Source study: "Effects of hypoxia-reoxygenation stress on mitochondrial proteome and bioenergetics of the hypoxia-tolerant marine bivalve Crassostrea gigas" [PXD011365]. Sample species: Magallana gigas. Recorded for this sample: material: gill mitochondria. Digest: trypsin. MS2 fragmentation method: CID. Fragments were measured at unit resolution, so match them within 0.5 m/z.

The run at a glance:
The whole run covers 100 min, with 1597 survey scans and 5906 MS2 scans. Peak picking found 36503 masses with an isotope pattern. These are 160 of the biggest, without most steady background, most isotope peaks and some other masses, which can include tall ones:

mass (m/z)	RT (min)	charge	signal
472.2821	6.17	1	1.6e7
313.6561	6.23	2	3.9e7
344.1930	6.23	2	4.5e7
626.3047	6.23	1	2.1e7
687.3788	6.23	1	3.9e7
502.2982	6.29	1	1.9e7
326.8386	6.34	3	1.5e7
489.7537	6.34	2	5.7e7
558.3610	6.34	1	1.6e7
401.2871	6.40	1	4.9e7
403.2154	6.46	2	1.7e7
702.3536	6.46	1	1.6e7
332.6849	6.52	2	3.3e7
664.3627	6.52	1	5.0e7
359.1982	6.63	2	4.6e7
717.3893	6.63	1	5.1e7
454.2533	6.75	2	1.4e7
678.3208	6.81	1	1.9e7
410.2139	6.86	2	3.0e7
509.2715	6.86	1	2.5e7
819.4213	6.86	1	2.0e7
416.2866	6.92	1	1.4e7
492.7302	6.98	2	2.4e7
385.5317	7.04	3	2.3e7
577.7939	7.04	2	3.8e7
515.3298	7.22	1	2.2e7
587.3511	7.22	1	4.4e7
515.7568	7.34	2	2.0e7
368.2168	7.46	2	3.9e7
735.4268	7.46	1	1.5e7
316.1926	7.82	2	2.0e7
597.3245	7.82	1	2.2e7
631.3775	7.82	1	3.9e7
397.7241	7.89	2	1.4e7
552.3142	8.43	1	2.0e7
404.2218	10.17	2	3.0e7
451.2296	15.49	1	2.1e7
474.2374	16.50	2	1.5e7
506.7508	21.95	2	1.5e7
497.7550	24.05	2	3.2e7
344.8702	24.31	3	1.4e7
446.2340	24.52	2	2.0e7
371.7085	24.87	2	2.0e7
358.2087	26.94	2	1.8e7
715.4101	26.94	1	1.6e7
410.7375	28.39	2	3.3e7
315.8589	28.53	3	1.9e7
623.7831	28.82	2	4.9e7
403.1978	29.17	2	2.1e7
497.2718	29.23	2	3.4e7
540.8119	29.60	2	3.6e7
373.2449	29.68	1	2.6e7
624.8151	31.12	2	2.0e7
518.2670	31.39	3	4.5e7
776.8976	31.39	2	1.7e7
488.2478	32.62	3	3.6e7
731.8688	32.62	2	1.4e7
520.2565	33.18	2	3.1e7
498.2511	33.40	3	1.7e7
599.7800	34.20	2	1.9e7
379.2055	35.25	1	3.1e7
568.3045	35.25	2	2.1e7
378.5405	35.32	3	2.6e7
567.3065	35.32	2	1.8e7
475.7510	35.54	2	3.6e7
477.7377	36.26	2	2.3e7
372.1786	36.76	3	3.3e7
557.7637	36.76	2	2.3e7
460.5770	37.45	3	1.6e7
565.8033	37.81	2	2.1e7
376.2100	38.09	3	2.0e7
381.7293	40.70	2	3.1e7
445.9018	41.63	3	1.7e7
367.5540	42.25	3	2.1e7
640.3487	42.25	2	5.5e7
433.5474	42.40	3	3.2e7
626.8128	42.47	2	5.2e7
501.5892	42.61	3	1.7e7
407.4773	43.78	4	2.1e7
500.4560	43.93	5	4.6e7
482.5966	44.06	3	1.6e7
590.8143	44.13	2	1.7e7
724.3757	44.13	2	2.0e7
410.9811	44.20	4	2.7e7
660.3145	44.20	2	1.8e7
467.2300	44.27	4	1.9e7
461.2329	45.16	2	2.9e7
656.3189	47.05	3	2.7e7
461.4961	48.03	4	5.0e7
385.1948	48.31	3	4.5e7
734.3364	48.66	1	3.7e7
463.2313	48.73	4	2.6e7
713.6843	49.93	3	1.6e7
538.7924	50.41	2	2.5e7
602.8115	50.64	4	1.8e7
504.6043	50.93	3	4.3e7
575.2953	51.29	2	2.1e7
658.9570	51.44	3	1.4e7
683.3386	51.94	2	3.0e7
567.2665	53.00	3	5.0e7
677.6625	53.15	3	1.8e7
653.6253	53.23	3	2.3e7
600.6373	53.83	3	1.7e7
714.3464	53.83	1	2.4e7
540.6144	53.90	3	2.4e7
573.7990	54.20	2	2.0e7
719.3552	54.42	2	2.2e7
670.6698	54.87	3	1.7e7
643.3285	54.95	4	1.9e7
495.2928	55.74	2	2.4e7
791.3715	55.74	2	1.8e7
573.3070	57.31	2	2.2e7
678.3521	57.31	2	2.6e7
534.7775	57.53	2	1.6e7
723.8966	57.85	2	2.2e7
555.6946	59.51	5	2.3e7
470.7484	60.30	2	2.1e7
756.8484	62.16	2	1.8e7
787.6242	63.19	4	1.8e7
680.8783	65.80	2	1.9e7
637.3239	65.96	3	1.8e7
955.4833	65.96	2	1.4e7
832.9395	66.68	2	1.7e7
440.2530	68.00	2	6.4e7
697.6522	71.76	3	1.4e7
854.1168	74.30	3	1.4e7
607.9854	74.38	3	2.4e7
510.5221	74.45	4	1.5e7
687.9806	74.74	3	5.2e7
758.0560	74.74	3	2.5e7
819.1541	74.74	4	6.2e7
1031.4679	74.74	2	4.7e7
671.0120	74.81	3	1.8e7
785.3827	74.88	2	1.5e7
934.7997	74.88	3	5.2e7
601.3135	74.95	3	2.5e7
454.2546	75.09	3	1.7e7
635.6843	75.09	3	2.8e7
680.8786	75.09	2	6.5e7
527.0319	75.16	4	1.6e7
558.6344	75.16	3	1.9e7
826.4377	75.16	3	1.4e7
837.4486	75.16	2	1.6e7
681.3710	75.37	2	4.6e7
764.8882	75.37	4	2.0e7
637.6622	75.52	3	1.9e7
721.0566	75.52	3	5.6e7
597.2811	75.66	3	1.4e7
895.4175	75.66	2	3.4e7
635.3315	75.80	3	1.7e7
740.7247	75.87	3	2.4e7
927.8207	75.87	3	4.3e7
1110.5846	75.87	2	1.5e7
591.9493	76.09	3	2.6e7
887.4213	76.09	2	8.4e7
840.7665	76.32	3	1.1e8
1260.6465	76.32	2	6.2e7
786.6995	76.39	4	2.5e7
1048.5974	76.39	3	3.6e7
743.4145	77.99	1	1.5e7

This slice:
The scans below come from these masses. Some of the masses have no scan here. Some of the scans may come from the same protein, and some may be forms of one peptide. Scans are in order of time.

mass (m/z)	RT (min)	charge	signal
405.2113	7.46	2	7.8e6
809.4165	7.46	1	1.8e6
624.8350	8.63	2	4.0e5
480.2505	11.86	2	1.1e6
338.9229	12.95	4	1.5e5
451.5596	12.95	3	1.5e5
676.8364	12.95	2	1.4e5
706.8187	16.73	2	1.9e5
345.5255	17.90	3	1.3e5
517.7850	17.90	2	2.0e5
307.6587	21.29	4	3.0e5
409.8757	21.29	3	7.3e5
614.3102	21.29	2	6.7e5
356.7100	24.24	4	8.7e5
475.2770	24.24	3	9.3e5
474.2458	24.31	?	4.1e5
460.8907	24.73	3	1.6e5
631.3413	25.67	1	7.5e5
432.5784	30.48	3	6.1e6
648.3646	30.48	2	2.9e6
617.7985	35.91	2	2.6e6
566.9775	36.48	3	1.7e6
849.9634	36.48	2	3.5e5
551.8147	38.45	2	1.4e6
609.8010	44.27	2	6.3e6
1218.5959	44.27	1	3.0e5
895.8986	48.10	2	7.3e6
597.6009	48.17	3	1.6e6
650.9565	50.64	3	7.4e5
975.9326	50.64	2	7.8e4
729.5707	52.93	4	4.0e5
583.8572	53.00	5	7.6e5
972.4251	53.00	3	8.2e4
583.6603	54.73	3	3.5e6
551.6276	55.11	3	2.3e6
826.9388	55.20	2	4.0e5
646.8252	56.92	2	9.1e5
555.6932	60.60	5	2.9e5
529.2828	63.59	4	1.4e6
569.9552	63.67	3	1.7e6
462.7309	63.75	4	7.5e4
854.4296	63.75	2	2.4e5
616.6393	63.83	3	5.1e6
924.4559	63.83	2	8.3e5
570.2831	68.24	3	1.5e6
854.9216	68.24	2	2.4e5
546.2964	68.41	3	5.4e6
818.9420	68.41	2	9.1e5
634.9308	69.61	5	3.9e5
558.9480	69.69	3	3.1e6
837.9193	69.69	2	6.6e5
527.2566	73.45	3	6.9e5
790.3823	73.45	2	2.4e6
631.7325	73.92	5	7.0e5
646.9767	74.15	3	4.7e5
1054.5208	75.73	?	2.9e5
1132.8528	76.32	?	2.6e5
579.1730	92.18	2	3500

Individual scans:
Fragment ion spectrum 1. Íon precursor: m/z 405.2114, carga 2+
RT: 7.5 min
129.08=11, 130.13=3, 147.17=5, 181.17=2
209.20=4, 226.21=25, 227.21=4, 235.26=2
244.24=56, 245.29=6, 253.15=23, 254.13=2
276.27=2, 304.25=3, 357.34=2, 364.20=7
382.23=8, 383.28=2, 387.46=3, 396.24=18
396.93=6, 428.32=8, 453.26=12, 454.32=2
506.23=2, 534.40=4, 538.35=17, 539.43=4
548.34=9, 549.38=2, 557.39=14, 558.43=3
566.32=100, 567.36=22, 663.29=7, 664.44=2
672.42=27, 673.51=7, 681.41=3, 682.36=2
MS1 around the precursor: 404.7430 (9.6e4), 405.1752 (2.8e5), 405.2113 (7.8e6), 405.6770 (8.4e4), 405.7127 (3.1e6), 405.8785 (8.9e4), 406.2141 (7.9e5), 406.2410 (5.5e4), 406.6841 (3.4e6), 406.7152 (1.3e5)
Candidates:
* HDEALPK: 99%
From: NADH dehydrogenase [ubiquinone] 1 beta subcomplex subunit 8, mitochondrial (A0A8W8MIZ3, Magallana gigas)
Peak identities:
129.08: y1-H2O
147.17: y1
226.21: y2-H2O
235.26: b2-H2O
244.24: y2
253.15: b2
357.34: y3
364.20: b3-H2O
382.23: b3
383.28: b3 iso1
396.24: p-H2O²⁺
428.32: y4
453.26: b4
454.32: b4 iso1
538.35: a5
548.34: b5-H2O
549.38: b5-H2O iso1
557.39: y5
558.43: y5 iso1
566.32: b5
567.36: b5 iso1
663.29: b6
664.44: b6 iso1
672.42: y6
673.51: y6 iso1

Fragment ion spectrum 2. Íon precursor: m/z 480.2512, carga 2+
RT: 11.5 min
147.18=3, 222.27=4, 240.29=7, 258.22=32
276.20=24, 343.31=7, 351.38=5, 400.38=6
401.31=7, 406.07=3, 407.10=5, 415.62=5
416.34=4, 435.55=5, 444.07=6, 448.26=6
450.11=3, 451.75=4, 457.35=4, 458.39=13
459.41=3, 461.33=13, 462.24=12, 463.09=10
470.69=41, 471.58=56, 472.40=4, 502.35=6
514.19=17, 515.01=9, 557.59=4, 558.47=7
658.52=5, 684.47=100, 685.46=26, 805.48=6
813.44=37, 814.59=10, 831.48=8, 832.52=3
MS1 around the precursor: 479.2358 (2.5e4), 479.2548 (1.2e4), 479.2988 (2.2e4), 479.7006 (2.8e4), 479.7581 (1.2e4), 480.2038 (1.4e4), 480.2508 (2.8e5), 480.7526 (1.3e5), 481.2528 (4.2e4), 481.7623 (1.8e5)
Candidates:
* GPFRPEEK: 99%
From: Succinate dehydrogenase [ubiquinone] cytochrome b small subunit (CGI_10027241, K1QRG7, Magallana gigas)
Peak identities:
147.18: y1
258.22: y2-H2O
276.20: y2
458.39: b4
459.41: b4 iso1
471.58: p-H2O²⁺
502.35: y4
658.52: y5
684.47: b6
685.46: b6 iso1
805.48: y6
813.44: b7
814.59: b7 iso1

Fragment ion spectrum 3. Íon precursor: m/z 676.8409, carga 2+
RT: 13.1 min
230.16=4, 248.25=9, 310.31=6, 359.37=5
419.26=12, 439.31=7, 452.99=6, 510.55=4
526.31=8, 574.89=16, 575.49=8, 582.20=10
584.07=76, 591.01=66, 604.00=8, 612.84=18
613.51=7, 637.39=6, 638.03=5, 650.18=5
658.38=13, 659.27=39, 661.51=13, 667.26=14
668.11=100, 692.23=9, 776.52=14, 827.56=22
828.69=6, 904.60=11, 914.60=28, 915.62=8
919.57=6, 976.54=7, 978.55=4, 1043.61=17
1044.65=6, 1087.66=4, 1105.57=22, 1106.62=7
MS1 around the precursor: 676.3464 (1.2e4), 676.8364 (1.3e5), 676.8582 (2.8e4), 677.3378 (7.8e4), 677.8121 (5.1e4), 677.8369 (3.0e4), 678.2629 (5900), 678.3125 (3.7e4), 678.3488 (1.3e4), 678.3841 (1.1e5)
Candidates:
* ADFDKDGKVETK: 99%
From: Uncharacterized protein (A0A8W8M449, Magallana gigas)
Peak identities:
230.16: y2-H2O
248.25: y2
359.37: y3-H2O
439.31: b8²⁺
452.99: y8²⁺
510.55: y9²⁺
574.89: y10-H2O²⁺
584.07: y10²⁺
604.00: b11²⁺
661.51: y6
668.11: p-H2O²⁺
692.23: b6
776.52: y7
904.60: y8
976.54: b9
1087.66: b10-H2O
1105.57: b10
1106.62: b10 iso1

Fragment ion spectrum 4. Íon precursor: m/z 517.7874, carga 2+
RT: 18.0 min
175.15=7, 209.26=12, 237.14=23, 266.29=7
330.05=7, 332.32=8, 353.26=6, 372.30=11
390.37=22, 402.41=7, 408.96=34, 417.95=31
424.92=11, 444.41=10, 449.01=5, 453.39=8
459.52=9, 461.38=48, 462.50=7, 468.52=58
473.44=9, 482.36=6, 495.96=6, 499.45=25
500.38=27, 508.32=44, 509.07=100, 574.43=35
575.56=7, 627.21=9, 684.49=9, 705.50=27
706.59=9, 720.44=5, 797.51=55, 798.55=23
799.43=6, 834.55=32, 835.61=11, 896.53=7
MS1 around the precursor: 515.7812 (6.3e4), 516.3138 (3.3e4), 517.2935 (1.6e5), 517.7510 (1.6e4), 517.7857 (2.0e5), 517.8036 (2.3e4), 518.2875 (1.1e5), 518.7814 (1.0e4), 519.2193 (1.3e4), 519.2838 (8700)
Candidates:
* VTEMLASKR: 99%
From: Complement C1q-like protein 4 (CGI_10014945, K1Q1Z8, Magallana gigas)
Peak identities:
175.15: y1
353.26: y6²⁺
372.30: y3-H2O
390.37: y3
408.96: y7-H2O²⁺
417.95: y7²⁺
444.41: y4-NH3
459.52: y8-H2O²⁺
461.38: y4
462.50: y4 iso1
468.52: y8²⁺
509.07: p-H2O²⁺
574.43: y5
575.56: y5 iso1
705.50: y6
706.59: y6 iso1
834.55: y7
835.61: y7 iso1

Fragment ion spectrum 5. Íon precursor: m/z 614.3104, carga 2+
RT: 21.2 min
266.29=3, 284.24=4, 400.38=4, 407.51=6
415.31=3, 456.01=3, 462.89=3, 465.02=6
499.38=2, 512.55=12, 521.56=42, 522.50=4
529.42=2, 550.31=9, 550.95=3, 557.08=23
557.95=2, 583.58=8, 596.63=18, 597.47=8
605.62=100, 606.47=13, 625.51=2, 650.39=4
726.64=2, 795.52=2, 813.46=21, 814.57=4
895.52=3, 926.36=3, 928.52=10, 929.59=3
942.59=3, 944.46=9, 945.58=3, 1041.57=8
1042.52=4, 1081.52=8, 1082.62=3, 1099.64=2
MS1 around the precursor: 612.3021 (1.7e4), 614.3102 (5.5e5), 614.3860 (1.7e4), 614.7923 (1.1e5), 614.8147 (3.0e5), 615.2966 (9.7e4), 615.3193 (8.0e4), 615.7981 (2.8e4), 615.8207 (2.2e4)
Candidates:
* SVLDYQTHHK: 99%
From: GOLD domain-containing protein (A0A8W8NVF4, Magallana gigas)
Peak identities:
266.29: y2-H2O
284.24: y2
415.31: b4
512.55: y8-H2O²⁺
521.56: y8²⁺
550.31: a5
605.62: p-H2O²⁺
650.39: y5
795.52: y6-H2O
813.46: y6
814.57: y6 iso1
928.52: y7
929.59: y7 iso1
944.46: b8
945.58: b8 iso1
1041.57: y8
1042.52: y8 iso1
1081.52: b9
1082.62: b9 iso1

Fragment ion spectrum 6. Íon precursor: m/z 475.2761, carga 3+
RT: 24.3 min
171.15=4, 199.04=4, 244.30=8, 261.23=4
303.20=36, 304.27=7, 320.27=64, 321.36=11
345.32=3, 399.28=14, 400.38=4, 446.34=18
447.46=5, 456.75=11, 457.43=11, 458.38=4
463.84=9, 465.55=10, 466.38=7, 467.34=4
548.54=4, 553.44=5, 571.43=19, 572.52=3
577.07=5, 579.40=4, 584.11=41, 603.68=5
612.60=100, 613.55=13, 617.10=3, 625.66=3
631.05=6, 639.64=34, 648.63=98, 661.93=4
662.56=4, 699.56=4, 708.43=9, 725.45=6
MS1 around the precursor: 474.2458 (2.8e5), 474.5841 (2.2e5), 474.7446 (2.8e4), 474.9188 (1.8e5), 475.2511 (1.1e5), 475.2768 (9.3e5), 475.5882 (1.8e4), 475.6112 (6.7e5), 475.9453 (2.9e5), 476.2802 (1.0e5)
Candidates:
* KEAGPLEKPEVVK: 99%
From: 40S ribosomal protein S15 (CGI_10021692, K1Q2Y1, Magallana gigas)
Peak identities:
345.32: y3
548.54: y10²⁺
571.43: y5
572.52: y5 iso1
584.11: y11²⁺
639.64: b12²⁺
648.63: y12²⁺
699.56: y6
725.45: b7

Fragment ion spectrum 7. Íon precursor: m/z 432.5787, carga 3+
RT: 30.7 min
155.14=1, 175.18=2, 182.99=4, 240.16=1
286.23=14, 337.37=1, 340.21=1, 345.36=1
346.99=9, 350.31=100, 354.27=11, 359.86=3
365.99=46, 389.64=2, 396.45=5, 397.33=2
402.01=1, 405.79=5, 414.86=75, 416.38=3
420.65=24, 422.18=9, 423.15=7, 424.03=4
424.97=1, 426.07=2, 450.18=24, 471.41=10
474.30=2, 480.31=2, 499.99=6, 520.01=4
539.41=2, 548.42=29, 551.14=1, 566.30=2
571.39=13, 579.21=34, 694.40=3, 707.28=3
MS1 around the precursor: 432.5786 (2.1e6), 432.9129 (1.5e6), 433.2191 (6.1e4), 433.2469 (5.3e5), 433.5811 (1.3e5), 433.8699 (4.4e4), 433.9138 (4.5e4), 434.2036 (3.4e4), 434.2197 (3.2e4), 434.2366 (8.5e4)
Relative to scan 6, the neutral mass is about 128.09 Da lighter. Recurring here: that scan's y5 and y10²⁺. Shifted by that mass, divided by the ion's charge: that scan's y11²⁺ to 520.01 (y9²⁺ here).
Candidates:
* EAGPLEKPEVVK: 99%
From: 40S ribosomal protein S15 (CGI_10021692, K1Q2Y1, Magallana gigas)
Peak identities:
182.99: b2-H2O
286.23: y5²⁺
346.99: y9³⁺
350.31: y6²⁺
354.27: b7-H2O²⁺
365.99: y10³⁺
405.79: y7-H2O²⁺
414.86: y7²⁺
450.18: b5-H2O
471.41: y8²⁺
520.01: y9²⁺
548.42: y10²⁺
566.30: b11-H2O²⁺
571.39: y5
579.21: b6-H2O
707.28: b7-H2O

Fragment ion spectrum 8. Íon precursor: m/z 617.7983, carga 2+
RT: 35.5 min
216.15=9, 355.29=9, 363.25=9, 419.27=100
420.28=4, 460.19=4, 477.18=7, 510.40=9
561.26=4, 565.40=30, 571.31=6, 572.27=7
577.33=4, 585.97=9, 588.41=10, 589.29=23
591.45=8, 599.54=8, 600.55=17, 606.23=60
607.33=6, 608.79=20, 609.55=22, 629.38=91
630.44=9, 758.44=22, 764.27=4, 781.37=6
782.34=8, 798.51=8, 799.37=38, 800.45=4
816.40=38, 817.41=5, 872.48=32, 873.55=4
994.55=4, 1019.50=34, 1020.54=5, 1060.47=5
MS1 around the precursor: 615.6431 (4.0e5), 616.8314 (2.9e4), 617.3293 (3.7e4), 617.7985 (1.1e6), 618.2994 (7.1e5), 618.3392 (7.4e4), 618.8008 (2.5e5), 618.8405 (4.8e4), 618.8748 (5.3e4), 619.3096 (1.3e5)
Candidates:
* TNFNEPLPM(+15.99)R: 99%
From: NADH dehydrogenase [ubiquinone] 1 beta subcomplex subunit 8, mitochondrial (A0A8W8MIZ3, Magallana gigas)
Peak identities:
216.15: b2
363.25: b3
419.27: y3
420.28: y3 iso1
460.19: b4-NH3
477.18: b4
510.40: y8²⁺
588.41: b5-H2O
589.29: b5-NH3
606.23: b5
607.33: b5 iso1
608.79: p-H2O²⁺
629.38: y5
630.44: y5 iso1
758.44: y6
798.51: b7-H2O
799.37: b7-NH3
800.45: b7-NH3 iso1
816.40: b7
817.41: b7 iso1
872.48: y7
873.55: y7 iso1
1019.50: y8
1020.54: y8 iso1
1060.47: b9

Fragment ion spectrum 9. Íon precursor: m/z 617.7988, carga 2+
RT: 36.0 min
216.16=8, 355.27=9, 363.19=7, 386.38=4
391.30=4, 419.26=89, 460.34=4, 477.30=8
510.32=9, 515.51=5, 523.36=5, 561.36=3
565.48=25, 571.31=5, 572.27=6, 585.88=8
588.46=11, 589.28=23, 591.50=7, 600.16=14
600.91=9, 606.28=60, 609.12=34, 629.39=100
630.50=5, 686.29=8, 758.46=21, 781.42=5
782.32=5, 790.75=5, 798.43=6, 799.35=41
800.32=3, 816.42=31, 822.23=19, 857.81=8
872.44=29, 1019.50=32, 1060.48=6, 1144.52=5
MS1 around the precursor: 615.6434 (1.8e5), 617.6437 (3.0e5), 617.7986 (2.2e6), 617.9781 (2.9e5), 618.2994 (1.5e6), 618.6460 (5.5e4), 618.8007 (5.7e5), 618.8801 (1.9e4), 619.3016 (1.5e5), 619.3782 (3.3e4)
The same precursor as scan 8 and at about the same time. The peaks in common include that scan's b7, b9, y3, y5, y6, y7, y8 and y8²⁺.
Candidates:
* TNFNEPLPM(+15.99)R: 99%
From: NADH dehydrogenase [ubiquinone] 1 beta subcomplex subunit 8, mitochondrial (A0A8W8MIZ3, Magallana gigas)
Peak identities:
216.16: b2
363.19: b3
419.26: y3
460.34: b4-NH3
477.30: b4
510.32: y8²⁺
589.28: b5-NH3
606.28: b5
609.12: p-H2O²⁺
629.39: y5
630.50: y5 iso1
686.29: b6-NH3
758.46: y6
798.43: b7-H2O
799.35: b7-NH3
800.32: b7-NH3 iso1
816.42: b7
872.44: y7
1019.50: y8
1060.48: b9

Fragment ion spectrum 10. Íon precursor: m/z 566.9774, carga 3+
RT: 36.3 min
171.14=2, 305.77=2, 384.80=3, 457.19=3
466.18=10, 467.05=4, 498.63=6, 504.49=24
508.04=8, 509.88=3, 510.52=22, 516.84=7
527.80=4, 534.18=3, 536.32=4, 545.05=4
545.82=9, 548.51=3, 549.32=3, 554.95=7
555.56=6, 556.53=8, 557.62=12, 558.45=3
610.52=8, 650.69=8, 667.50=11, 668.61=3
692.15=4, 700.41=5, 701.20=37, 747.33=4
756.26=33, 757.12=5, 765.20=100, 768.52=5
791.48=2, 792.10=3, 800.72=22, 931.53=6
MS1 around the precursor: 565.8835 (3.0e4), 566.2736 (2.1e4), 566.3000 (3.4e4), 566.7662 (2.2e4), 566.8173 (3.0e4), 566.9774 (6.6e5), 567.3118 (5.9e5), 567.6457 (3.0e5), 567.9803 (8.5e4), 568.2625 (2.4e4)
Candidates:
* VAQTRPDYTGPVLGPK: 99%
From: Transgelin (A0A8W8JH60, Magallana gigas)
Peak identities:
171.14: b2
305.77: y6²⁺
466.18: b8²⁺ or y9²⁺
504.49: y14-H2O³⁺
510.52: y14³⁺
516.84: b9²⁺
536.32: b10-H2O²⁺
556.53: b5
610.52: y6
667.50: y7
668.61: y7 iso1
701.20: y13²⁺
756.26: y14-H2O²⁺
765.20: y14²⁺
800.72: y15²⁺

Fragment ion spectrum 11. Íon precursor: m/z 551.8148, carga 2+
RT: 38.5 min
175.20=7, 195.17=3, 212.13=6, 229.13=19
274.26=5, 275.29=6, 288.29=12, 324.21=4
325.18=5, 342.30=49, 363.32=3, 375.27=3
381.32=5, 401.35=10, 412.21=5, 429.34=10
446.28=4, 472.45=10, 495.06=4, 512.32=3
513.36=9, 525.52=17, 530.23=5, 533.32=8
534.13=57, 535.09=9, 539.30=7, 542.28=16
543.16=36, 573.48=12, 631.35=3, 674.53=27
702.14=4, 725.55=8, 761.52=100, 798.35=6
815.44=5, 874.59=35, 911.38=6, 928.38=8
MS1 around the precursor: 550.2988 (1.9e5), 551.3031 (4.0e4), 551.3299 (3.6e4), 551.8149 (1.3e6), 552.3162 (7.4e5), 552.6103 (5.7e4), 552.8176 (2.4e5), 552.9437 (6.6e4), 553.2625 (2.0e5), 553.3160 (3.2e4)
Candidates:
* NNLSTTALIR: 99%
From: Complement C1q-like protein 4 (CGI_10014945, K1Q1Z8, Magallana gigas)
Peak identities:
175.20: y1
212.13: b2-NH3
229.13: b2
288.29: y2
324.21: b3-H2O
325.18: b3-NH3
342.30: b3
381.32: y7²⁺
401.35: y3
412.21: b4-NH3
429.34: b4
472.45: y4
495.06: y9²⁺
512.32: b5-H2O
513.36: b5-NH3
530.23: b5
543.16: p-H2O²⁺
573.48: y5
631.35: b6
674.53: y6
761.52: y7
815.44: b8
874.59: y8

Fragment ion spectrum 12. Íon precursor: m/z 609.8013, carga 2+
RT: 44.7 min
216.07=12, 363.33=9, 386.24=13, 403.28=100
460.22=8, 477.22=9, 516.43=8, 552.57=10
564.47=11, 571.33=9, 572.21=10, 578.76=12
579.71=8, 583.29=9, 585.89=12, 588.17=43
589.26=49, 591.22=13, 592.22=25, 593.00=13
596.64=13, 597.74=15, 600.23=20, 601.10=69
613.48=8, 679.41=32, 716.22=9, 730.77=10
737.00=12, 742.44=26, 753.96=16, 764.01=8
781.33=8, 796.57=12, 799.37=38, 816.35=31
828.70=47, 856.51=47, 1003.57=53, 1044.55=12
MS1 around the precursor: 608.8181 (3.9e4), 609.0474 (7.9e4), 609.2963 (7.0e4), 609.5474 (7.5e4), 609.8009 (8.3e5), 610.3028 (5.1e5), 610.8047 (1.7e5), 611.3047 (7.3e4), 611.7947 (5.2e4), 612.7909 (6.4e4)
Compared with scan 8, the neutral mass is about 15.99 Da lighter. Recurring here: scan 8's b2, b3, b4 and b7. Shifted by that mass: that scan's b9 to 1044.55, y3 to 403.28, y5 to 613.48, y6 to 742.44, y7 to 856.51.
Candidates:
* TNFNEPLPMR: 99%
From: NADH dehydrogenase [ubiquinone] 1 beta subcomplex subunit 8, mitochondrial (A0A8W8MIZ3, Magallana gigas)
Peak identities:
216.07: b2
363.33: b3
386.24: y3-NH3
403.28: y3
460.22: b4-NH3
477.22: b4
516.43: y4
589.26: b5-NH3
601.10: p-H2O²⁺
613.48: y5
742.44: y6
816.35: b7
856.51: y7
1003.57: y8
1044.55: b9

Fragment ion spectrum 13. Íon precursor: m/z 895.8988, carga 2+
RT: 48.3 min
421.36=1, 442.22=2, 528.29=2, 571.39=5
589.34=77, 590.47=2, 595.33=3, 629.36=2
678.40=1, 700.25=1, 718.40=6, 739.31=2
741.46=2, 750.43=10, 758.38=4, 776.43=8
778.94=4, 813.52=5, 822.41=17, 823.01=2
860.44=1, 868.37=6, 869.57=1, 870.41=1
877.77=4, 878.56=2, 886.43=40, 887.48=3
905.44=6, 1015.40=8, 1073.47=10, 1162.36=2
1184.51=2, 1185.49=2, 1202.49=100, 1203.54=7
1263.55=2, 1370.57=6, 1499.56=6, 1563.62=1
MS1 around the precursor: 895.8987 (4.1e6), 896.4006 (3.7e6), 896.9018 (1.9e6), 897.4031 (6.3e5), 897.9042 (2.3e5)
Candidates:
* NIHYTFEPAEPAEGSE: 99%
From: NADH dehydrogenase [ubiquinone] 1 beta subcomplex subunit 8, mitochondrial (A0A8W8MIZ3, Magallana gigas)
Peak identities:
528.29: b4
571.39: y6-H2O
589.34: y6
590.47: y6 iso1
629.36: b5
718.40: y7
750.43: b13²⁺
758.38: b6-H2O
776.43: b6
778.94: b14²⁺
822.41: b15²⁺
868.37: y9-H2O
886.43: y9
905.44: b7
1015.40: y10
1073.47: b9
1184.51: b10-H2O
1202.49: b10
1203.54: b10 iso1
1370.57: b12
1499.56: b13

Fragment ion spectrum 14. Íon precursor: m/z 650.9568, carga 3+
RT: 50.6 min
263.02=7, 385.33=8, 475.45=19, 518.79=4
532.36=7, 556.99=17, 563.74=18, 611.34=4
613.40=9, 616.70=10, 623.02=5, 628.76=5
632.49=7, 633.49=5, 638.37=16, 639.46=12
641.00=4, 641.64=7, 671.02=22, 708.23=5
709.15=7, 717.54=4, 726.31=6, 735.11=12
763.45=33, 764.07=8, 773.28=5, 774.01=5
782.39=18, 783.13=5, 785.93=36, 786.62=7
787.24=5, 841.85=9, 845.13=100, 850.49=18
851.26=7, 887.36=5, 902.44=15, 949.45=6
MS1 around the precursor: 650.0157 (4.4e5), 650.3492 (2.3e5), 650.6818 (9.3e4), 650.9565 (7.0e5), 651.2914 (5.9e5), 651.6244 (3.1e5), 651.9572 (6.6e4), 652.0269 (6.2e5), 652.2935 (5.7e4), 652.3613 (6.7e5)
Candidates:
* FDYGQDLYPSSDKEMR: 99%
From: NADH dehydrogenase [ubiquinone] 1 beta subcomplex subunit 8, mitochondrial (A0A8W8MIZ3, Magallana gigas)
Peak identities:
263.02: b2
475.45: y8²⁺
556.99: y9²⁺
563.74: y14³⁺
611.34: b5
613.40: y10²⁺
671.02: y11²⁺
708.23: b6-H2O
709.15: b6-NH3
726.31: b6
735.11: y12²⁺
763.45: y13²⁺
845.13: y14²⁺
902.44: y15²⁺
949.45: y8

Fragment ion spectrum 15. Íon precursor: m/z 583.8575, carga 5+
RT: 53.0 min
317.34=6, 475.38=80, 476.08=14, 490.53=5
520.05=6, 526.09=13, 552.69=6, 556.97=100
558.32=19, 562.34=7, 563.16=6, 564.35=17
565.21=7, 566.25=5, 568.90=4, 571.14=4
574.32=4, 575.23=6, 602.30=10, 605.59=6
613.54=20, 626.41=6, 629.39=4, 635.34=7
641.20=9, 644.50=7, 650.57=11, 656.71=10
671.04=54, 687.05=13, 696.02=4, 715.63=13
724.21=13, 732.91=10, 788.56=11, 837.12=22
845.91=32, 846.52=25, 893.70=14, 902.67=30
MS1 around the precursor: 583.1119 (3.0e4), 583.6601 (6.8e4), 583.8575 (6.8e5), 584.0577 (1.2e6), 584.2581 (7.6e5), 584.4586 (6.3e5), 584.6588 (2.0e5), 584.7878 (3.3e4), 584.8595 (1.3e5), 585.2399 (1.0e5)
Against scan 14, the neutral mass is about 964.40 Da heavier. The peaks in common include that scan's y8²⁺, y10²⁺ and y11²⁺.
Candidates:
* EYHYTDRFDYGQDLYPSSDKEMR: 90%
From: NADH dehydrogenase [ubiquinone] 1 beta subcomplex subunit 8, mitochondrial (A0A8W8MIZ3, Magallana gigas)
Peak identities:
475.38: y8²⁺
526.09: b12³⁺
556.97: b8²⁺ or y9²⁺
564.35: b13³⁺
575.23: b4-H2O
602.30: y15³⁺ or b14³⁺
613.54: y10²⁺
671.04: y11²⁺
696.02: b10²⁺
724.21: b11²⁺
788.56: b12²⁺
845.91: b13²⁺
902.67: y15²⁺ or b14²⁺

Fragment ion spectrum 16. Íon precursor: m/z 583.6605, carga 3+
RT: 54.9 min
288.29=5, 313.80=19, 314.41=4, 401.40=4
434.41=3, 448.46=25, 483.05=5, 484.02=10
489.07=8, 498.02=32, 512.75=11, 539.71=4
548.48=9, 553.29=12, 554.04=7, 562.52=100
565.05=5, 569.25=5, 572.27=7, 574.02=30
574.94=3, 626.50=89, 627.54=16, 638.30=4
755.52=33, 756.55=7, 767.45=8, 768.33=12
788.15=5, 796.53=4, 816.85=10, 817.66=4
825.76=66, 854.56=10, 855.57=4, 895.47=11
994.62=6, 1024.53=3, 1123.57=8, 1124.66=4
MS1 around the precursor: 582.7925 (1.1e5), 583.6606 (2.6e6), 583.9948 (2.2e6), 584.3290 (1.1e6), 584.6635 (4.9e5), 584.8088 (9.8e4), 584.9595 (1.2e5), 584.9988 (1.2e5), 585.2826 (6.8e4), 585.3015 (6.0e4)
Candidates: not identified

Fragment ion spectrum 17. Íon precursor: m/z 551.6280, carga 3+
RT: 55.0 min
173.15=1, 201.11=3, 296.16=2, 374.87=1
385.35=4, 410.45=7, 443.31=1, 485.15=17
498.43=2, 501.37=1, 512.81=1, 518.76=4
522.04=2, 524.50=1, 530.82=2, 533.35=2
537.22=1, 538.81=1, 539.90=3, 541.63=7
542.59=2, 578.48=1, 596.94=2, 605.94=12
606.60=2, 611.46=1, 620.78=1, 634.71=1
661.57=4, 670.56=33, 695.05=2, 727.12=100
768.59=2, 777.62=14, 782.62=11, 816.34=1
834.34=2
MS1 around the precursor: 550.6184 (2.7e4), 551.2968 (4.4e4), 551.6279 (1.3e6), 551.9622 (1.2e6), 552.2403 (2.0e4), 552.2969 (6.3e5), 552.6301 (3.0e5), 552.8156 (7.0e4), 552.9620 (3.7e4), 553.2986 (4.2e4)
Candidates:
* VTLEEM(+15.99)DAHLLPLR: 99%
From: NADH dehydrogenase [ubiquinone] 1 beta subcomplex subunit 7 (A0A8W8MWI7, Magallana gigas)
Peak identities:
201.11: b2
296.16: b3-H2O
385.35: y3
410.45: y7²⁺
485.15: y12³⁺
518.76: y13³⁺
541.63: y9²⁺
596.94: y10-H2O²⁺
605.94: y10²⁺
661.57: y11-H2O²⁺
670.56: y11²⁺
727.12: y12²⁺
777.62: y13²⁺
834.34: b7

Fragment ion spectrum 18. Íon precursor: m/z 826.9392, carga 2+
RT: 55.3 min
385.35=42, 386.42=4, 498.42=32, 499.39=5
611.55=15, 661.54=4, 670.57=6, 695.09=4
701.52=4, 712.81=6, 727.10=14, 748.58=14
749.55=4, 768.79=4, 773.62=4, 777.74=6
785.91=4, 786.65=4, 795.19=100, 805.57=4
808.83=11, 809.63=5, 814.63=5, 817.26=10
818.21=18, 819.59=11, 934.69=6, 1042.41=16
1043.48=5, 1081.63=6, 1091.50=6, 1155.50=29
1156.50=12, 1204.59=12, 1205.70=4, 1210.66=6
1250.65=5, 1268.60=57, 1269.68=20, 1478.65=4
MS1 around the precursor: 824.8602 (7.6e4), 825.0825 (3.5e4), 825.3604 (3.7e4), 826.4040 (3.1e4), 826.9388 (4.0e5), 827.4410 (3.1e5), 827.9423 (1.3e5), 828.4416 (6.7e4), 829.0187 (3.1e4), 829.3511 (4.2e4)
Same neutral mass as scan 17, in a different charge state and at about the same time. Shared peaks include that scan's y3, y11²⁺, y12²⁺ and y13²⁺.
Candidates:
* VTLEEM(+15.99)DAHLLPLR: 99%
From: NADH dehydrogenase [ubiquinone] 1 beta subcomplex subunit 7 (A0A8W8MWI7, Magallana gigas)
Peak identities:
385.35: y3
386.42: y3 iso1
498.42: y4
499.39: y4 iso1
611.55: y5
661.54: y11-H2O²⁺
670.57: y11²⁺
701.52: b6-H2O
727.10: y12²⁺
748.58: y6
749.55: y6 iso1
777.74: y13²⁺
818.21: p-H2O²⁺
819.59: y7
934.69: y8
1042.41: b9
1043.48: b9 iso1
1081.63: y9
1155.50: b10
1156.50: b10 iso1
1210.66: y10
1250.65: b11-H2O
1268.60: b11
1269.68: b11 iso1

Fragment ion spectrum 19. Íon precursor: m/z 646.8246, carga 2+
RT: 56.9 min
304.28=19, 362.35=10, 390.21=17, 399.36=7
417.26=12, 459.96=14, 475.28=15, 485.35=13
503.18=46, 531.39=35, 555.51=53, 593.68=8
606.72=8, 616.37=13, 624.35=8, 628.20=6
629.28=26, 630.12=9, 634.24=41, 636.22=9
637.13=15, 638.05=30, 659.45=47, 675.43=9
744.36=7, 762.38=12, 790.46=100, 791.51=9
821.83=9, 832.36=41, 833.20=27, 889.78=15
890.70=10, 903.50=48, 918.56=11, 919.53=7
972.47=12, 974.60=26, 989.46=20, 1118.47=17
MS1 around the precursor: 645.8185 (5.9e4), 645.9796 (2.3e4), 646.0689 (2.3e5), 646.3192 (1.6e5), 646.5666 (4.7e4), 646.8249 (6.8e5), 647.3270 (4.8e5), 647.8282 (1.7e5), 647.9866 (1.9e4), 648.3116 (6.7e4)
Candidates:
* GGGFALMQNIER: 99%
From: Transgelin (A0A8W8JH60, Magallana gigas)
Peak identities:
304.28: y2
362.35: a5
390.21: b5
399.36: y3-H2O
417.26: y3
475.28: a6
485.35: b6-H2O
503.18: b6
531.39: y4
616.37: b7-H2O
634.24: b7
638.05: p-H2O²⁺
659.45: y5
744.36: b8-H2O
762.38: b8
790.46: y6
791.51: y6 iso1
903.50: y7
972.47: b10-NH3
974.60: y8
989.46: b10
1118.47: b11

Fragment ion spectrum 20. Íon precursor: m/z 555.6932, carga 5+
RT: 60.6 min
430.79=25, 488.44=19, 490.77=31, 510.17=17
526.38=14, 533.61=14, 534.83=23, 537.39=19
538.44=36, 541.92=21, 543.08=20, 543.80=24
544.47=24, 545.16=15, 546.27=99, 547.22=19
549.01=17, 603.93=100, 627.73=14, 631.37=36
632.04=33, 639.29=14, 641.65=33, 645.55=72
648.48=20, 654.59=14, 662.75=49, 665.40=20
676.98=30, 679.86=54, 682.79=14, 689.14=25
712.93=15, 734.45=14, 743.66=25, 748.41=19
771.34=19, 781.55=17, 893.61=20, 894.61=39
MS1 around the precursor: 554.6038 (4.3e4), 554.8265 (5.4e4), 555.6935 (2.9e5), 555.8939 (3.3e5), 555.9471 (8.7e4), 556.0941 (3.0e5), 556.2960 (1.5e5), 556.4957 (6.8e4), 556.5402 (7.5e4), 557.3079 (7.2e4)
Candidates: none found

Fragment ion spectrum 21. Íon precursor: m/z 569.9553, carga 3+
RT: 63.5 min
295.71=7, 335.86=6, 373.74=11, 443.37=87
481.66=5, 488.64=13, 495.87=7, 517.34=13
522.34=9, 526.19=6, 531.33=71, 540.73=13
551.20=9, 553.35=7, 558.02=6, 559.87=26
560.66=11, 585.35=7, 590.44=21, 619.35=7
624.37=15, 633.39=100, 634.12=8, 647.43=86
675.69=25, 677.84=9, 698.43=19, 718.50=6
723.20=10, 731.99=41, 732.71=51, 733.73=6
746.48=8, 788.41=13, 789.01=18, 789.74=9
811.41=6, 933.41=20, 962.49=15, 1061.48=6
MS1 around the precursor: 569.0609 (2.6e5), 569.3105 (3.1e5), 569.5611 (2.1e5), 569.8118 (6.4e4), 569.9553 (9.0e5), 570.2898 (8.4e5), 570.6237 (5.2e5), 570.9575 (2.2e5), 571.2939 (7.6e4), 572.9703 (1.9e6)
Candidates:
* KEPTFDPFVGFPNGR: 90%
From: NADH dehydrogenase [ubiquinone] 1 beta subcomplex subunit 7 (A0A8W8MWI7, Magallana gigas)
Peak identities:
295.71: y5²⁺
373.74: y7²⁺
443.37: y4
495.87: y9²⁺
522.34: b9-H2O²⁺
531.33: b9²⁺
553.35: y10²⁺
559.87: b10²⁺
585.35: b5-H2O
590.44: y5
624.37: b11-H2O²⁺
633.39: b11²⁺
647.43: y6
718.50: b6
746.48: y7
962.49: b8
1061.48: b9

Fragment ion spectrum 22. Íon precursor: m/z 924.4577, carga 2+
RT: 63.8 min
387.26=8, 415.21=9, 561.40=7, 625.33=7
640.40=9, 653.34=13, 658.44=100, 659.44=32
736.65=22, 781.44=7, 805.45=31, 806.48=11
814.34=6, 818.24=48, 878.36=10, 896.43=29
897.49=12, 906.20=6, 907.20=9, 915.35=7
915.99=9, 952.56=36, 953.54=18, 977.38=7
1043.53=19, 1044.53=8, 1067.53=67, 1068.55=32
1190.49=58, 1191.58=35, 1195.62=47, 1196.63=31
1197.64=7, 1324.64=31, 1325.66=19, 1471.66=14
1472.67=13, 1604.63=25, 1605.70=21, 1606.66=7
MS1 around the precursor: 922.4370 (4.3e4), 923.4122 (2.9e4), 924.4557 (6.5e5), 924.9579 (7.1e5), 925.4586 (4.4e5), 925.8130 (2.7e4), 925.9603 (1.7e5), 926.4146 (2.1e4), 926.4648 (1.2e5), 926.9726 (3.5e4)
Candidates:
* GGVYFEKDFFPGPYPK: 99%
From: NADH dehydrogenase [ubiquinone] 1 beta subcomplex subunit 8, mitochondrial (A0A8W8MIZ3, Magallana gigas)
Peak identities:
561.40: y5
625.33: a6
640.40: y6-H2O
653.34: b6
658.44: y6
659.44: y6 iso1
736.65: y12²⁺
781.44: b7
805.45: y7
806.48: y7 iso1
818.24: y13²⁺
878.36: b8-H2O
896.43: b8
897.49: b8 iso1
915.35: p-H2O²⁺
952.56: y8
953.54: y8 iso1
1043.53: b9
1044.53: b9 iso1
1067.53: y9
1068.55: y9 iso1
1190.49: b10
1191.58: b10 iso1
1195.62: y10
1196.63: y10 iso1
1324.64: y11
1325.66: y11 iso1
1471.66: y12
1472.67: y12 iso1
1604.63: b14
1605.70: b14 iso1

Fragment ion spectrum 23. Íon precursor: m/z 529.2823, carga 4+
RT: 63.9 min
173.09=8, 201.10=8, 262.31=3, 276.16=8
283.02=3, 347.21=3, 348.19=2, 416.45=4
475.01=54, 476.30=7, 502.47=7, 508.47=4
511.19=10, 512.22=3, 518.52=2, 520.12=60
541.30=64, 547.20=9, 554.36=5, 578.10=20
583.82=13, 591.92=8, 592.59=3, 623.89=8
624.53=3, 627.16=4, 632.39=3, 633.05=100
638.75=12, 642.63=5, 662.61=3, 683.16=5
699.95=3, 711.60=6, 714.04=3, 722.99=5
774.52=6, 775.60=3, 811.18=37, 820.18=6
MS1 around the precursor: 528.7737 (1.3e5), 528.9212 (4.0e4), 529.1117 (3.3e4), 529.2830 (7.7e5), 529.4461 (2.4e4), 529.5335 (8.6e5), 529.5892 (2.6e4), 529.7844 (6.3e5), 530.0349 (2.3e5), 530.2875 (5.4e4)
Candidates: unassigned

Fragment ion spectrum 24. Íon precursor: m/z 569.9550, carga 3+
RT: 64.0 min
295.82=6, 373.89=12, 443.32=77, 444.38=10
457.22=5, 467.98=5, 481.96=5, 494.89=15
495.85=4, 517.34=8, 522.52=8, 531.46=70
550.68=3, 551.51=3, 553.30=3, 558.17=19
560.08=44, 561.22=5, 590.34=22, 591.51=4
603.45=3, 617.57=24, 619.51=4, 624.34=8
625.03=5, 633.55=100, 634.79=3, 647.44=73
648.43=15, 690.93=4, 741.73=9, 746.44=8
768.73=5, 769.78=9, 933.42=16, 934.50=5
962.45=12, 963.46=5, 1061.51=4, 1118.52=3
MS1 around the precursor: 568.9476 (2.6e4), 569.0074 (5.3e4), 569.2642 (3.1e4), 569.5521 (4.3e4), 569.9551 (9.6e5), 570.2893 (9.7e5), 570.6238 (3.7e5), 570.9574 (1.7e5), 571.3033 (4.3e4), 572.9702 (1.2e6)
Same precursor as scan 21. Recurring here: that scan's b11²⁺, y4, y5, y5²⁺, y6, y7, y7²⁺ and y10²⁺.
Candidates:
* KEPTFDPFVGFPNGR: 90%
From: NADH dehydrogenase [ubiquinone] 1 beta subcomplex subunit 7 (A0A8W8MWI7, Magallana gigas)
Peak identities:
295.82: y5²⁺
373.89: y7²⁺
443.32: y4
444.38: y4 iso1
481.96: b8²⁺
522.52: b9-H2O²⁺
531.46: b9²⁺
553.30: y10²⁺
560.08: b10²⁺
590.34: y5
591.51: y5 iso1
603.45: b5
624.34: b11-H2O²⁺
633.55: b11²⁺
647.44: y6
648.43: y6 iso1
746.44: y7
962.45: b8
963.46: b8 iso1
1061.51: b9
1118.52: b10

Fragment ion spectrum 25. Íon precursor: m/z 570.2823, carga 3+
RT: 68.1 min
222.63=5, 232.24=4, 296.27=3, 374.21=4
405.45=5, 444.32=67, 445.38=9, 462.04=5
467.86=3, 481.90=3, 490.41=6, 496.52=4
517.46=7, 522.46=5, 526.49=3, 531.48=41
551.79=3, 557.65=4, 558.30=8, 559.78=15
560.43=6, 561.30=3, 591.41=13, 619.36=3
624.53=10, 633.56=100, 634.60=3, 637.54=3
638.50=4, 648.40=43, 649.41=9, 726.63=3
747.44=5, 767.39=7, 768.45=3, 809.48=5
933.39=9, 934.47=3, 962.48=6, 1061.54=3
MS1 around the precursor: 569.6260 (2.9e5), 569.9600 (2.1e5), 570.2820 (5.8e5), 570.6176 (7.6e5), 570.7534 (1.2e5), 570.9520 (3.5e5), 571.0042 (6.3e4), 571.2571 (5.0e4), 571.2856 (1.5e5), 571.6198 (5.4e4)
Relative to scan 21, this peptide measures about 0.98 Da heavier. Recurring here: that scan's b8, b9, b9²⁺, b10²⁺, b11²⁺ and y7²⁺.
Candidates:
* KEPTFDPFVGFPN(+0.98)GR: 95%
From: NADH dehydrogenase [ubiquinone] 1 beta subcomplex subunit 7 (A0A8W8MWI7, Magallana gigas)
Peak identities:
232.24: y2
296.27: y5²⁺
374.21: y7²⁺
444.32: y4
445.38: y4 iso1
481.90: b8²⁺
496.52: y9²⁺
522.46: b9-H2O²⁺
531.48: b9²⁺
559.78: b10²⁺
591.41: y5
624.53: b11-H2O²⁺
633.56: b11²⁺
648.40: y6
649.41: y6 iso1
726.63: y13²⁺
747.44: y7
962.48: b8
1061.54: b9

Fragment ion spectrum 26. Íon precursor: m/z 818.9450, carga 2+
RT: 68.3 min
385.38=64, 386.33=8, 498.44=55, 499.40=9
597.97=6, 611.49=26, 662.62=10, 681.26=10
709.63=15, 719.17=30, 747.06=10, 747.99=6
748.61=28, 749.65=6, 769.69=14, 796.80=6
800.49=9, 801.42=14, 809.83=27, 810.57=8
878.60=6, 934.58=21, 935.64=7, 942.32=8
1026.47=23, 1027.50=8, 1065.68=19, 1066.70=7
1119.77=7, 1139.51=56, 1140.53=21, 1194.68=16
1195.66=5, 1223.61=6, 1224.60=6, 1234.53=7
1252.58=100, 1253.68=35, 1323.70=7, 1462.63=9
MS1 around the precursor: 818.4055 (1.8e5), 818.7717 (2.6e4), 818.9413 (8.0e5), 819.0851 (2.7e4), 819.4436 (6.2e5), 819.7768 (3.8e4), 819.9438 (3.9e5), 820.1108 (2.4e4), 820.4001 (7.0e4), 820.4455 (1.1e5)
Relative to scan 17, this peptide measures about 15.99 Da lighter. Shared peaks include that scan's y3. Moved by the same mass, divided by the ion's charge: scan 17's y10²⁺ to 597.97, y11²⁺ to 662.62, y12²⁺ to 719.17, y13²⁺ to 769.69.
Candidates:
* VTLEEMDAHLLPLR: 99%
From: NADH dehydrogenase [ubiquinone] 1 beta subcomplex subunit 7 (A0A8W8MWI7, Magallana gigas)
Peak identities:
385.38: y3
386.33: y3 iso1
498.44: y4
499.40: y4 iso1
597.97: y10²⁺
611.49: y5
662.62: y11²⁺
719.17: y12²⁺
748.61: y6
749.65: y6 iso1
769.69: y13²⁺
800.49: b7-H2O
809.83: p-H2O²⁺
934.58: y8
935.64: y8 iso1
1026.47: b9
1027.50: b9 iso1
1065.68: y9
1066.70: y9 iso1
1139.51: b10
1140.53: b10 iso1
1194.68: y10
1195.66: y10 iso1
1224.60: a11
1234.53: b11-H2O
1252.58: b11
1253.68: b11 iso1
1323.70: y11
1462.63: b13

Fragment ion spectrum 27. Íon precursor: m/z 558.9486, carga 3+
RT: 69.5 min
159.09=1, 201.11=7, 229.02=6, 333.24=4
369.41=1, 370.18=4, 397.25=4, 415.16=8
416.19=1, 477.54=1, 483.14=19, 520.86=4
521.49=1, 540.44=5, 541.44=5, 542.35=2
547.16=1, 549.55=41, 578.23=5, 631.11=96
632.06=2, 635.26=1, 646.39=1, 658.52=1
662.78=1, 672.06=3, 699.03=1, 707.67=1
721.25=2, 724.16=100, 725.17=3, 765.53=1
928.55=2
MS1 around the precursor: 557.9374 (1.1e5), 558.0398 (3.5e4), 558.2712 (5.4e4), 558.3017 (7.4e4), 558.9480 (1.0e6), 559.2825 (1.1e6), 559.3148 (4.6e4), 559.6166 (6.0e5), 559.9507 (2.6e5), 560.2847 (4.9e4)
Candidates:
* DLWYGPELRPDWK: 90%
From: NADH dehydrogenase [ubiquinone] 1 beta subcomplex subunit 7 (A0A8W8MWI7, Magallana gigas)
Peak identities:
159.09: imm W
201.11: a2
229.02: b2
333.24: y2
397.25: b3-H2O
415.16: b3
416.19: b3 iso1
483.14: y11³⁺
540.44: y9-H2O²⁺
549.55: y9²⁺
578.23: b4
631.11: y10²⁺
635.26: b5
672.06: b11²⁺
724.16: y11²⁺

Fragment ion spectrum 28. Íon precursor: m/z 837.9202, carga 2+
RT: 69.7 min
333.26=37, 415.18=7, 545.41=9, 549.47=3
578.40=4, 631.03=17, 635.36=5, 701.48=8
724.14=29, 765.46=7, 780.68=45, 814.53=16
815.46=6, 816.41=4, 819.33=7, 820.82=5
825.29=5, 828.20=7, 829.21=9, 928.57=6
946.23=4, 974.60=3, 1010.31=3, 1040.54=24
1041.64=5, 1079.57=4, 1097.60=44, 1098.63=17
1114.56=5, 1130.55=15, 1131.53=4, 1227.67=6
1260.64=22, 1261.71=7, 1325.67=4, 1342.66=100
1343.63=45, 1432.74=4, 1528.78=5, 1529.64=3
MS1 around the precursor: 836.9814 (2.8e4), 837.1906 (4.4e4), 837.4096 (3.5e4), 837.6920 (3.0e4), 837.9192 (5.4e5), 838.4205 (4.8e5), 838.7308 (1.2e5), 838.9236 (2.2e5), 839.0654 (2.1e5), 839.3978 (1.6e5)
Same neutral mass as scan 27, in a different charge state and at about the same time. Shared peaks include that scan's b3, b4, b5, y2, y9²⁺, y10²⁺ and y11²⁺.
Candidates:
* DLWYGPELRPDWK: 99%
From: NADH dehydrogenase [ubiquinone] 1 beta subcomplex subunit 7 (A0A8W8MWI7, Magallana gigas)
Peak identities:
333.26: y2
415.18: b3
545.41: y4
549.47: y9²⁺
578.40: b4
631.03: y10²⁺
635.36: b5
701.48: y5
724.14: y11²⁺
780.68: y12²⁺
814.53: y6
815.46: y6 iso1
829.21: p-H2O²⁺
974.60: b8
1040.54: y8
1041.64: y8 iso1
1079.57: y9-H2O
1097.60: y9
1098.63: y9 iso1
1130.55: b9
1131.53: b9 iso1
1227.67: b10
1260.64: y10
1261.71: y10 iso1
1325.67: b11-NH3
1342.66: b11
1343.63: b11 iso1
1528.78: b12
1529.64: b12 iso1

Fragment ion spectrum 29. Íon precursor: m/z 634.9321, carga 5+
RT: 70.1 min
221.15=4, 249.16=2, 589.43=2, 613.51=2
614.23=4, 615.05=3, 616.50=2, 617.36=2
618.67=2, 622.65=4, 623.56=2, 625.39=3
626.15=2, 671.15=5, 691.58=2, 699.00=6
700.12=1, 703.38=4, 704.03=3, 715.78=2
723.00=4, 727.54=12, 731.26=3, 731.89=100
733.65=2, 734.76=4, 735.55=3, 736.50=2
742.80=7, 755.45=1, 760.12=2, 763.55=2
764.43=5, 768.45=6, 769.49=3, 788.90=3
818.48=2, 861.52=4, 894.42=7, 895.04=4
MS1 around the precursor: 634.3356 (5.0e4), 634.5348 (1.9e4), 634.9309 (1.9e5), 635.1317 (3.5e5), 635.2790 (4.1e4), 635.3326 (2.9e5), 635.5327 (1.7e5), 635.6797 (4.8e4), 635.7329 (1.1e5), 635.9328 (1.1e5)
Candidates:
* TFNQVEVKPEM(+15.99)IGHYLGEFSITYKPVK: 90%
From: 40S ribosomal protein S15 (CGI_10021692, K1Q2Y1, Magallana gigas)
Peak identities:
221.15: a2
249.16: b2

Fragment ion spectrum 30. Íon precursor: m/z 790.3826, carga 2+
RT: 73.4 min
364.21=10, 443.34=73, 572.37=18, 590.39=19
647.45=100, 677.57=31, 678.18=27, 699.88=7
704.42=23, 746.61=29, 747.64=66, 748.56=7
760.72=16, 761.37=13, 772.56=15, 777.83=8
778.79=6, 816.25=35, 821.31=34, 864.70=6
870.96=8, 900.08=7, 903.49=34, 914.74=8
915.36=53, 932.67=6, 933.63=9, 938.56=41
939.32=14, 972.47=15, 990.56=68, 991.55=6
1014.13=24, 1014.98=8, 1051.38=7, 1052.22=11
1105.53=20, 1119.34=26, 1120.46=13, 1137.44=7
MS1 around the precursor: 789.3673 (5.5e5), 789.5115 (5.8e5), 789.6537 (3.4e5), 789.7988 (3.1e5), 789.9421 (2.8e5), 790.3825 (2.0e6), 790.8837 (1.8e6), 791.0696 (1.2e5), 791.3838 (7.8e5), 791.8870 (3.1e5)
Relative to scan 24, this peptide measures about 128.09 Da lighter. Recurring here: scan 24's y4, y6 and y7. Shifted by that mass: that scan's b9 to 933.63 (b8 here).
Candidates:
* EPTFDPFVGFPNGR: 99%
From: NADH dehydrogenase [ubiquinone] 1 beta subcomplex subunit 7 (A0A8W8MWI7, Magallana gigas)
Peak identities:
443.34: y4
572.37: b5-H2O or y5-H2O
590.39: b5 or y5
647.45: y6
677.57: y12²⁺
746.61: y7
933.63: b8
972.47: b9-H2O
990.56: y9
991.55: y9 iso1
1105.53: y10

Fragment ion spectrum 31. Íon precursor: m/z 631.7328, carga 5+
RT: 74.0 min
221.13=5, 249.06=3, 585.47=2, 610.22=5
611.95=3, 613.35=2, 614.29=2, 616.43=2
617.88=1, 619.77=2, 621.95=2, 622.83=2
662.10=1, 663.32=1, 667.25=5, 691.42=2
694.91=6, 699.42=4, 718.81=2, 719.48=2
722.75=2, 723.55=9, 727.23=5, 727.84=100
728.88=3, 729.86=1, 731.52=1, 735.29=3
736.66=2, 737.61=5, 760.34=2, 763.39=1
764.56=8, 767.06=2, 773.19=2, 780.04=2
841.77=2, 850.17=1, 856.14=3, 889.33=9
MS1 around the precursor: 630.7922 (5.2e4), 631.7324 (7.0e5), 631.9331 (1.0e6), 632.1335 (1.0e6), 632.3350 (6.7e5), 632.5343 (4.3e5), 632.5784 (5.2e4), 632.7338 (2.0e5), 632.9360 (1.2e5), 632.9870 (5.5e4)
Candidates:
* TFNQVEVKPEMIGHYLGEFSITYKPVK: 90%
From: 40S ribosomal protein S15 (CGI_10021692, K1Q2Y1, Magallana gigas)
Peak identities:
221.13: a2
249.06: b2
735.29: y6
737.61: b13²⁺

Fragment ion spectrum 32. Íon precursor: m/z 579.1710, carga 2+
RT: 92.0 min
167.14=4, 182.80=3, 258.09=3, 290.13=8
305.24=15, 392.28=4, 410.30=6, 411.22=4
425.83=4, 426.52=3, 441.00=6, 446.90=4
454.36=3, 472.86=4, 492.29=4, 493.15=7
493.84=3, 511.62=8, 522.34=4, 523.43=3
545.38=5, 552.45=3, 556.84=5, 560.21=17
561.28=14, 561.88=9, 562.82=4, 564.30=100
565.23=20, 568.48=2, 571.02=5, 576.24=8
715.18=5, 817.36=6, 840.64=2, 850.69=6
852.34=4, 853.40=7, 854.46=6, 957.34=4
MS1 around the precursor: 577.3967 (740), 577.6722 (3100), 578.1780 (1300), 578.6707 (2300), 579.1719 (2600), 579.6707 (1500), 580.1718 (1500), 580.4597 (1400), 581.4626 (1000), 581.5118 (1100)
Candidates: not identified

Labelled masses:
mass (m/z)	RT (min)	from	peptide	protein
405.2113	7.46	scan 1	HDEALPK	NADH dehydrogenase [ubiquinone] 1 beta subcomplex subunit 8, mitochondrial (A0A8W8MIZ3)
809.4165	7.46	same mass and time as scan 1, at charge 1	HDEALPK	NADH dehydrogenase [ubiquinone] 1 beta subcomplex subunit 8, mitochondrial (A0A8W8MIZ3)
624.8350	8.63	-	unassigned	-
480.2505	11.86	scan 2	GPFRPEEK	Succinate dehydrogenase [ubiquinone] cytochrome b small subunit (K1QRG7)
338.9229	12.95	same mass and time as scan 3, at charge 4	ADFDKDGKVETK	Uncharacterized protein (A0A8W8M449)
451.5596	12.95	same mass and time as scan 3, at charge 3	ADFDKDGKVETK	Uncharacterized protein (A0A8W8M449)
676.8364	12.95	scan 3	ADFDKDGKVETK	Uncharacterized protein (A0A8W8M449)
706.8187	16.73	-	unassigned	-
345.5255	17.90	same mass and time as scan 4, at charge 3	VTEMLASKR	Complement C1q-like protein 4 (K1Q1Z8)
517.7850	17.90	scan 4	VTEMLASKR	Complement C1q-like protein 4 (K1Q1Z8)
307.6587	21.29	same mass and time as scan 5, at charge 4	SVLDYQTHHK	GOLD domain-containing protein (A0A8W8NVF4)
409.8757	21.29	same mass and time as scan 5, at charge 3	SVLDYQTHHK	GOLD domain-containing protein (A0A8W8NVF4)
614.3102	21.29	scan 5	SVLDYQTHHK	GOLD domain-containing protein (A0A8W8NVF4)
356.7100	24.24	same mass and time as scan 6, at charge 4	KEAGPLEKPEVVK	40S ribosomal protein S15 (K1Q2Y1)
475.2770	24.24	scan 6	KEAGPLEKPEVVK	40S ribosomal protein S15 (K1Q2Y1)
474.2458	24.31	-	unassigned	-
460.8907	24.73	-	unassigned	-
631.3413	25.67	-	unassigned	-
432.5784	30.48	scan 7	EAGPLEKPEVVK	40S ribosomal protein S15 (K1Q2Y1)
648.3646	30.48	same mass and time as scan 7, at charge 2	EAGPLEKPEVVK	40S ribosomal protein S15 (K1Q2Y1)
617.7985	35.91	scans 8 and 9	TNFNEPLPM(+15.99)R	NADH dehydrogenase [ubiquinone] 1 beta subcomplex subunit 8, mitochondrial (A0A8W8MIZ3)
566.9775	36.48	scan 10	VAQTRPDYTGPVLGPK	Transgelin (A0A8W8JH60)
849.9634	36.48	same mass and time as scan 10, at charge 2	VAQTRPDYTGPVLGPK	Transgelin (A0A8W8JH60)
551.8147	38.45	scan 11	NNLSTTALIR	Complement C1q-like protein 4 (K1Q1Z8)
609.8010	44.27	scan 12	TNFNEPLPMR	NADH dehydrogenase [ubiquinone] 1 beta subcomplex subunit 8, mitochondrial (A0A8W8MIZ3)
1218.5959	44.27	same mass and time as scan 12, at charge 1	TNFNEPLPMR	NADH dehydrogenase [ubiquinone] 1 beta subcomplex subunit 8, mitochondrial (A0A8W8MIZ3)
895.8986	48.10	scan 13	NIHYTFEPAEPAEGSE	NADH dehydrogenase [ubiquinone] 1 beta subcomplex subunit 8, mitochondrial (A0A8W8MIZ3)
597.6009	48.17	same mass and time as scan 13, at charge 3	NIHYTFEPAEPAEGSE	NADH dehydrogenase [ubiquinone] 1 beta subcomplex subunit 8, mitochondrial (A0A8W8MIZ3)
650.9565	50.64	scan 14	FDYGQDLYPSSDKEMR	NADH dehydrogenase [ubiquinone] 1 beta subcomplex subunit 8, mitochondrial (A0A8W8MIZ3)
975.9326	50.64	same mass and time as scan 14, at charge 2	FDYGQDLYPSSDKEMR	NADH dehydrogenase [ubiquinone] 1 beta subcomplex subunit 8, mitochondrial (A0A8W8MIZ3)
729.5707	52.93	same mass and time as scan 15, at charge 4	EYHYTDRFDYGQDLYPSSDKEMR	NADH dehydrogenase [ubiquinone] 1 beta subcomplex subunit 8, mitochondrial (A0A8W8MIZ3)
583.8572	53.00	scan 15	EYHYTDRFDYGQDLYPSSDKEMR	NADH dehydrogenase [ubiquinone] 1 beta subcomplex subunit 8, mitochondrial (A0A8W8MIZ3)
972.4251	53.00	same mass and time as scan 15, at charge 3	EYHYTDRFDYGQDLYPSSDKEMR	NADH dehydrogenase [ubiquinone] 1 beta subcomplex subunit 8, mitochondrial (A0A8W8MIZ3)
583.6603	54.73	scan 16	unassigned	-
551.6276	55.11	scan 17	VTLEEM(+15.99)DAHLLPLR	NADH dehydrogenase [ubiquinone] 1 beta subcomplex subunit 7 (A0A8W8MWI7)
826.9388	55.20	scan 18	VTLEEM(+15.99)DAHLLPLR	NADH dehydrogenase [ubiquinone] 1 beta subcomplex subunit 7 (A0A8W8MWI7)
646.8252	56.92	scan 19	GGGFALMQNIER	Transgelin (A0A8W8JH60)
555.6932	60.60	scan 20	unassigned	-
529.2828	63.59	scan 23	unassigned	-
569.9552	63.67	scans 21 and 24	KEPTFDPFVGFPNGR	NADH dehydrogenase [ubiquinone] 1 beta subcomplex subunit 7 (A0A8W8MWI7)
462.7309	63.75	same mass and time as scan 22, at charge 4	GGVYFEKDFFPGPYPK	NADH dehydrogenase [ubiquinone] 1 beta subcomplex subunit 8, mitochondrial (A0A8W8MIZ3)
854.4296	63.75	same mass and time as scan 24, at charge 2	KEPTFDPFVGFPNGR	NADH dehydrogenase [ubiquinone] 1 beta subcomplex subunit 7 (A0A8W8MWI7)
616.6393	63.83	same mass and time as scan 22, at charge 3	GGVYFEKDFFPGPYPK	NADH dehydrogenase [ubiquinone] 1 beta subcomplex subunit 8, mitochondrial (A0A8W8MIZ3)
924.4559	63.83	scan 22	GGVYFEKDFFPGPYPK	NADH dehydrogenase [ubiquinone] 1 beta subcomplex subunit 8, mitochondrial (A0A8W8MIZ3)
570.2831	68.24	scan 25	KEPTFDPFVGFPN(+0.98)GR	NADH dehydrogenase [ubiquinone] 1 beta subcomplex subunit 7 (A0A8W8MWI7)
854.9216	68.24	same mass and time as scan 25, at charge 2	KEPTFDPFVGFPN(+0.98)GR	NADH dehydrogenase [ubiquinone] 1 beta subcomplex subunit 7 (A0A8W8MWI7)
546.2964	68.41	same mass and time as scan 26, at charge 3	VTLEEMDAHLLPLR	NADH dehydrogenase [ubiquinone] 1 beta subcomplex subunit 7 (A0A8W8MWI7)
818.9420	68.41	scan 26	VTLEEMDAHLLPLR	NADH dehydrogenase [ubiquinone] 1 beta subcomplex subunit 7 (A0A8W8MWI7)
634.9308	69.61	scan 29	TFNQVEVKPEM(+15.99)IGHYLGEFSITYKPVK	40S ribosomal protein S15 (K1Q2Y1)
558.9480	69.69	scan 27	DLWYGPELRPDWK	NADH dehydrogenase [ubiquinone] 1 beta subcomplex subunit 7 (A0A8W8MWI7)
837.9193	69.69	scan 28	DLWYGPELRPDWK	NADH dehydrogenase [ubiquinone] 1 beta subcomplex subunit 7 (A0A8W8MWI7)
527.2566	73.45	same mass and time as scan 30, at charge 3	EPTFDPFVGFPNGR	NADH dehydrogenase [ubiquinone] 1 beta subcomplex subunit 7 (A0A8W8MWI7)
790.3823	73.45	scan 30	EPTFDPFVGFPNGR	NADH dehydrogenase [ubiquinone] 1 beta subcomplex subunit 7 (A0A8W8MWI7)
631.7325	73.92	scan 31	TFNQVEVKPEMIGHYLGEFSITYKPVK	40S ribosomal protein S15 (K1Q2Y1)
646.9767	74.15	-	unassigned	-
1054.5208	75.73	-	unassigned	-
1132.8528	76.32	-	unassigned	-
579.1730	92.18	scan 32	unassigned	-

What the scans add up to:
- Scans 1, 8, 9, 12, 13, 14, 15 and 22: 6 peptides of NADH dehydrogenase [ubiquinone] 1 beta subcomplex subunit 8, mitochondrial (A0A8W8MIZ3, Magallana gigas). These scans cover residues 31-46, 103-135, 159-165 and 186-201 of its 201 residues.
- Scans 4 and 11: 2 peptides of Complement C1q-like protein 4 (CGI_10014945, K1Q1Z8, Magallana gigas). These scans cover residues 115-124 and 133-141 of its 272 residues.
- Scans 6, 7, 29 and 31: 3 peptides of 40S ribosomal protein S15 (CGI_10021692, K1Q2Y1, Magallana gigas). These scans cover residues 85-97 and 121-147 of its 165 residues.
- Scans 10 and 19: 2 peptides of Transgelin (A0A8W8JH60, Magallana gigas). These scans cover residues 60-71 and 111-126 of its 172 residues.
- Scans 17, 18, 21, 24, 25, 26, 27, 28 and 30: 4 peptides of NADH dehydrogenase [ubiquinone] 1 beta subcomplex subunit 7 (A0A8W8MWI7, Magallana gigas). These scans cover residues 11-38 and 45-58 of its 128 residues.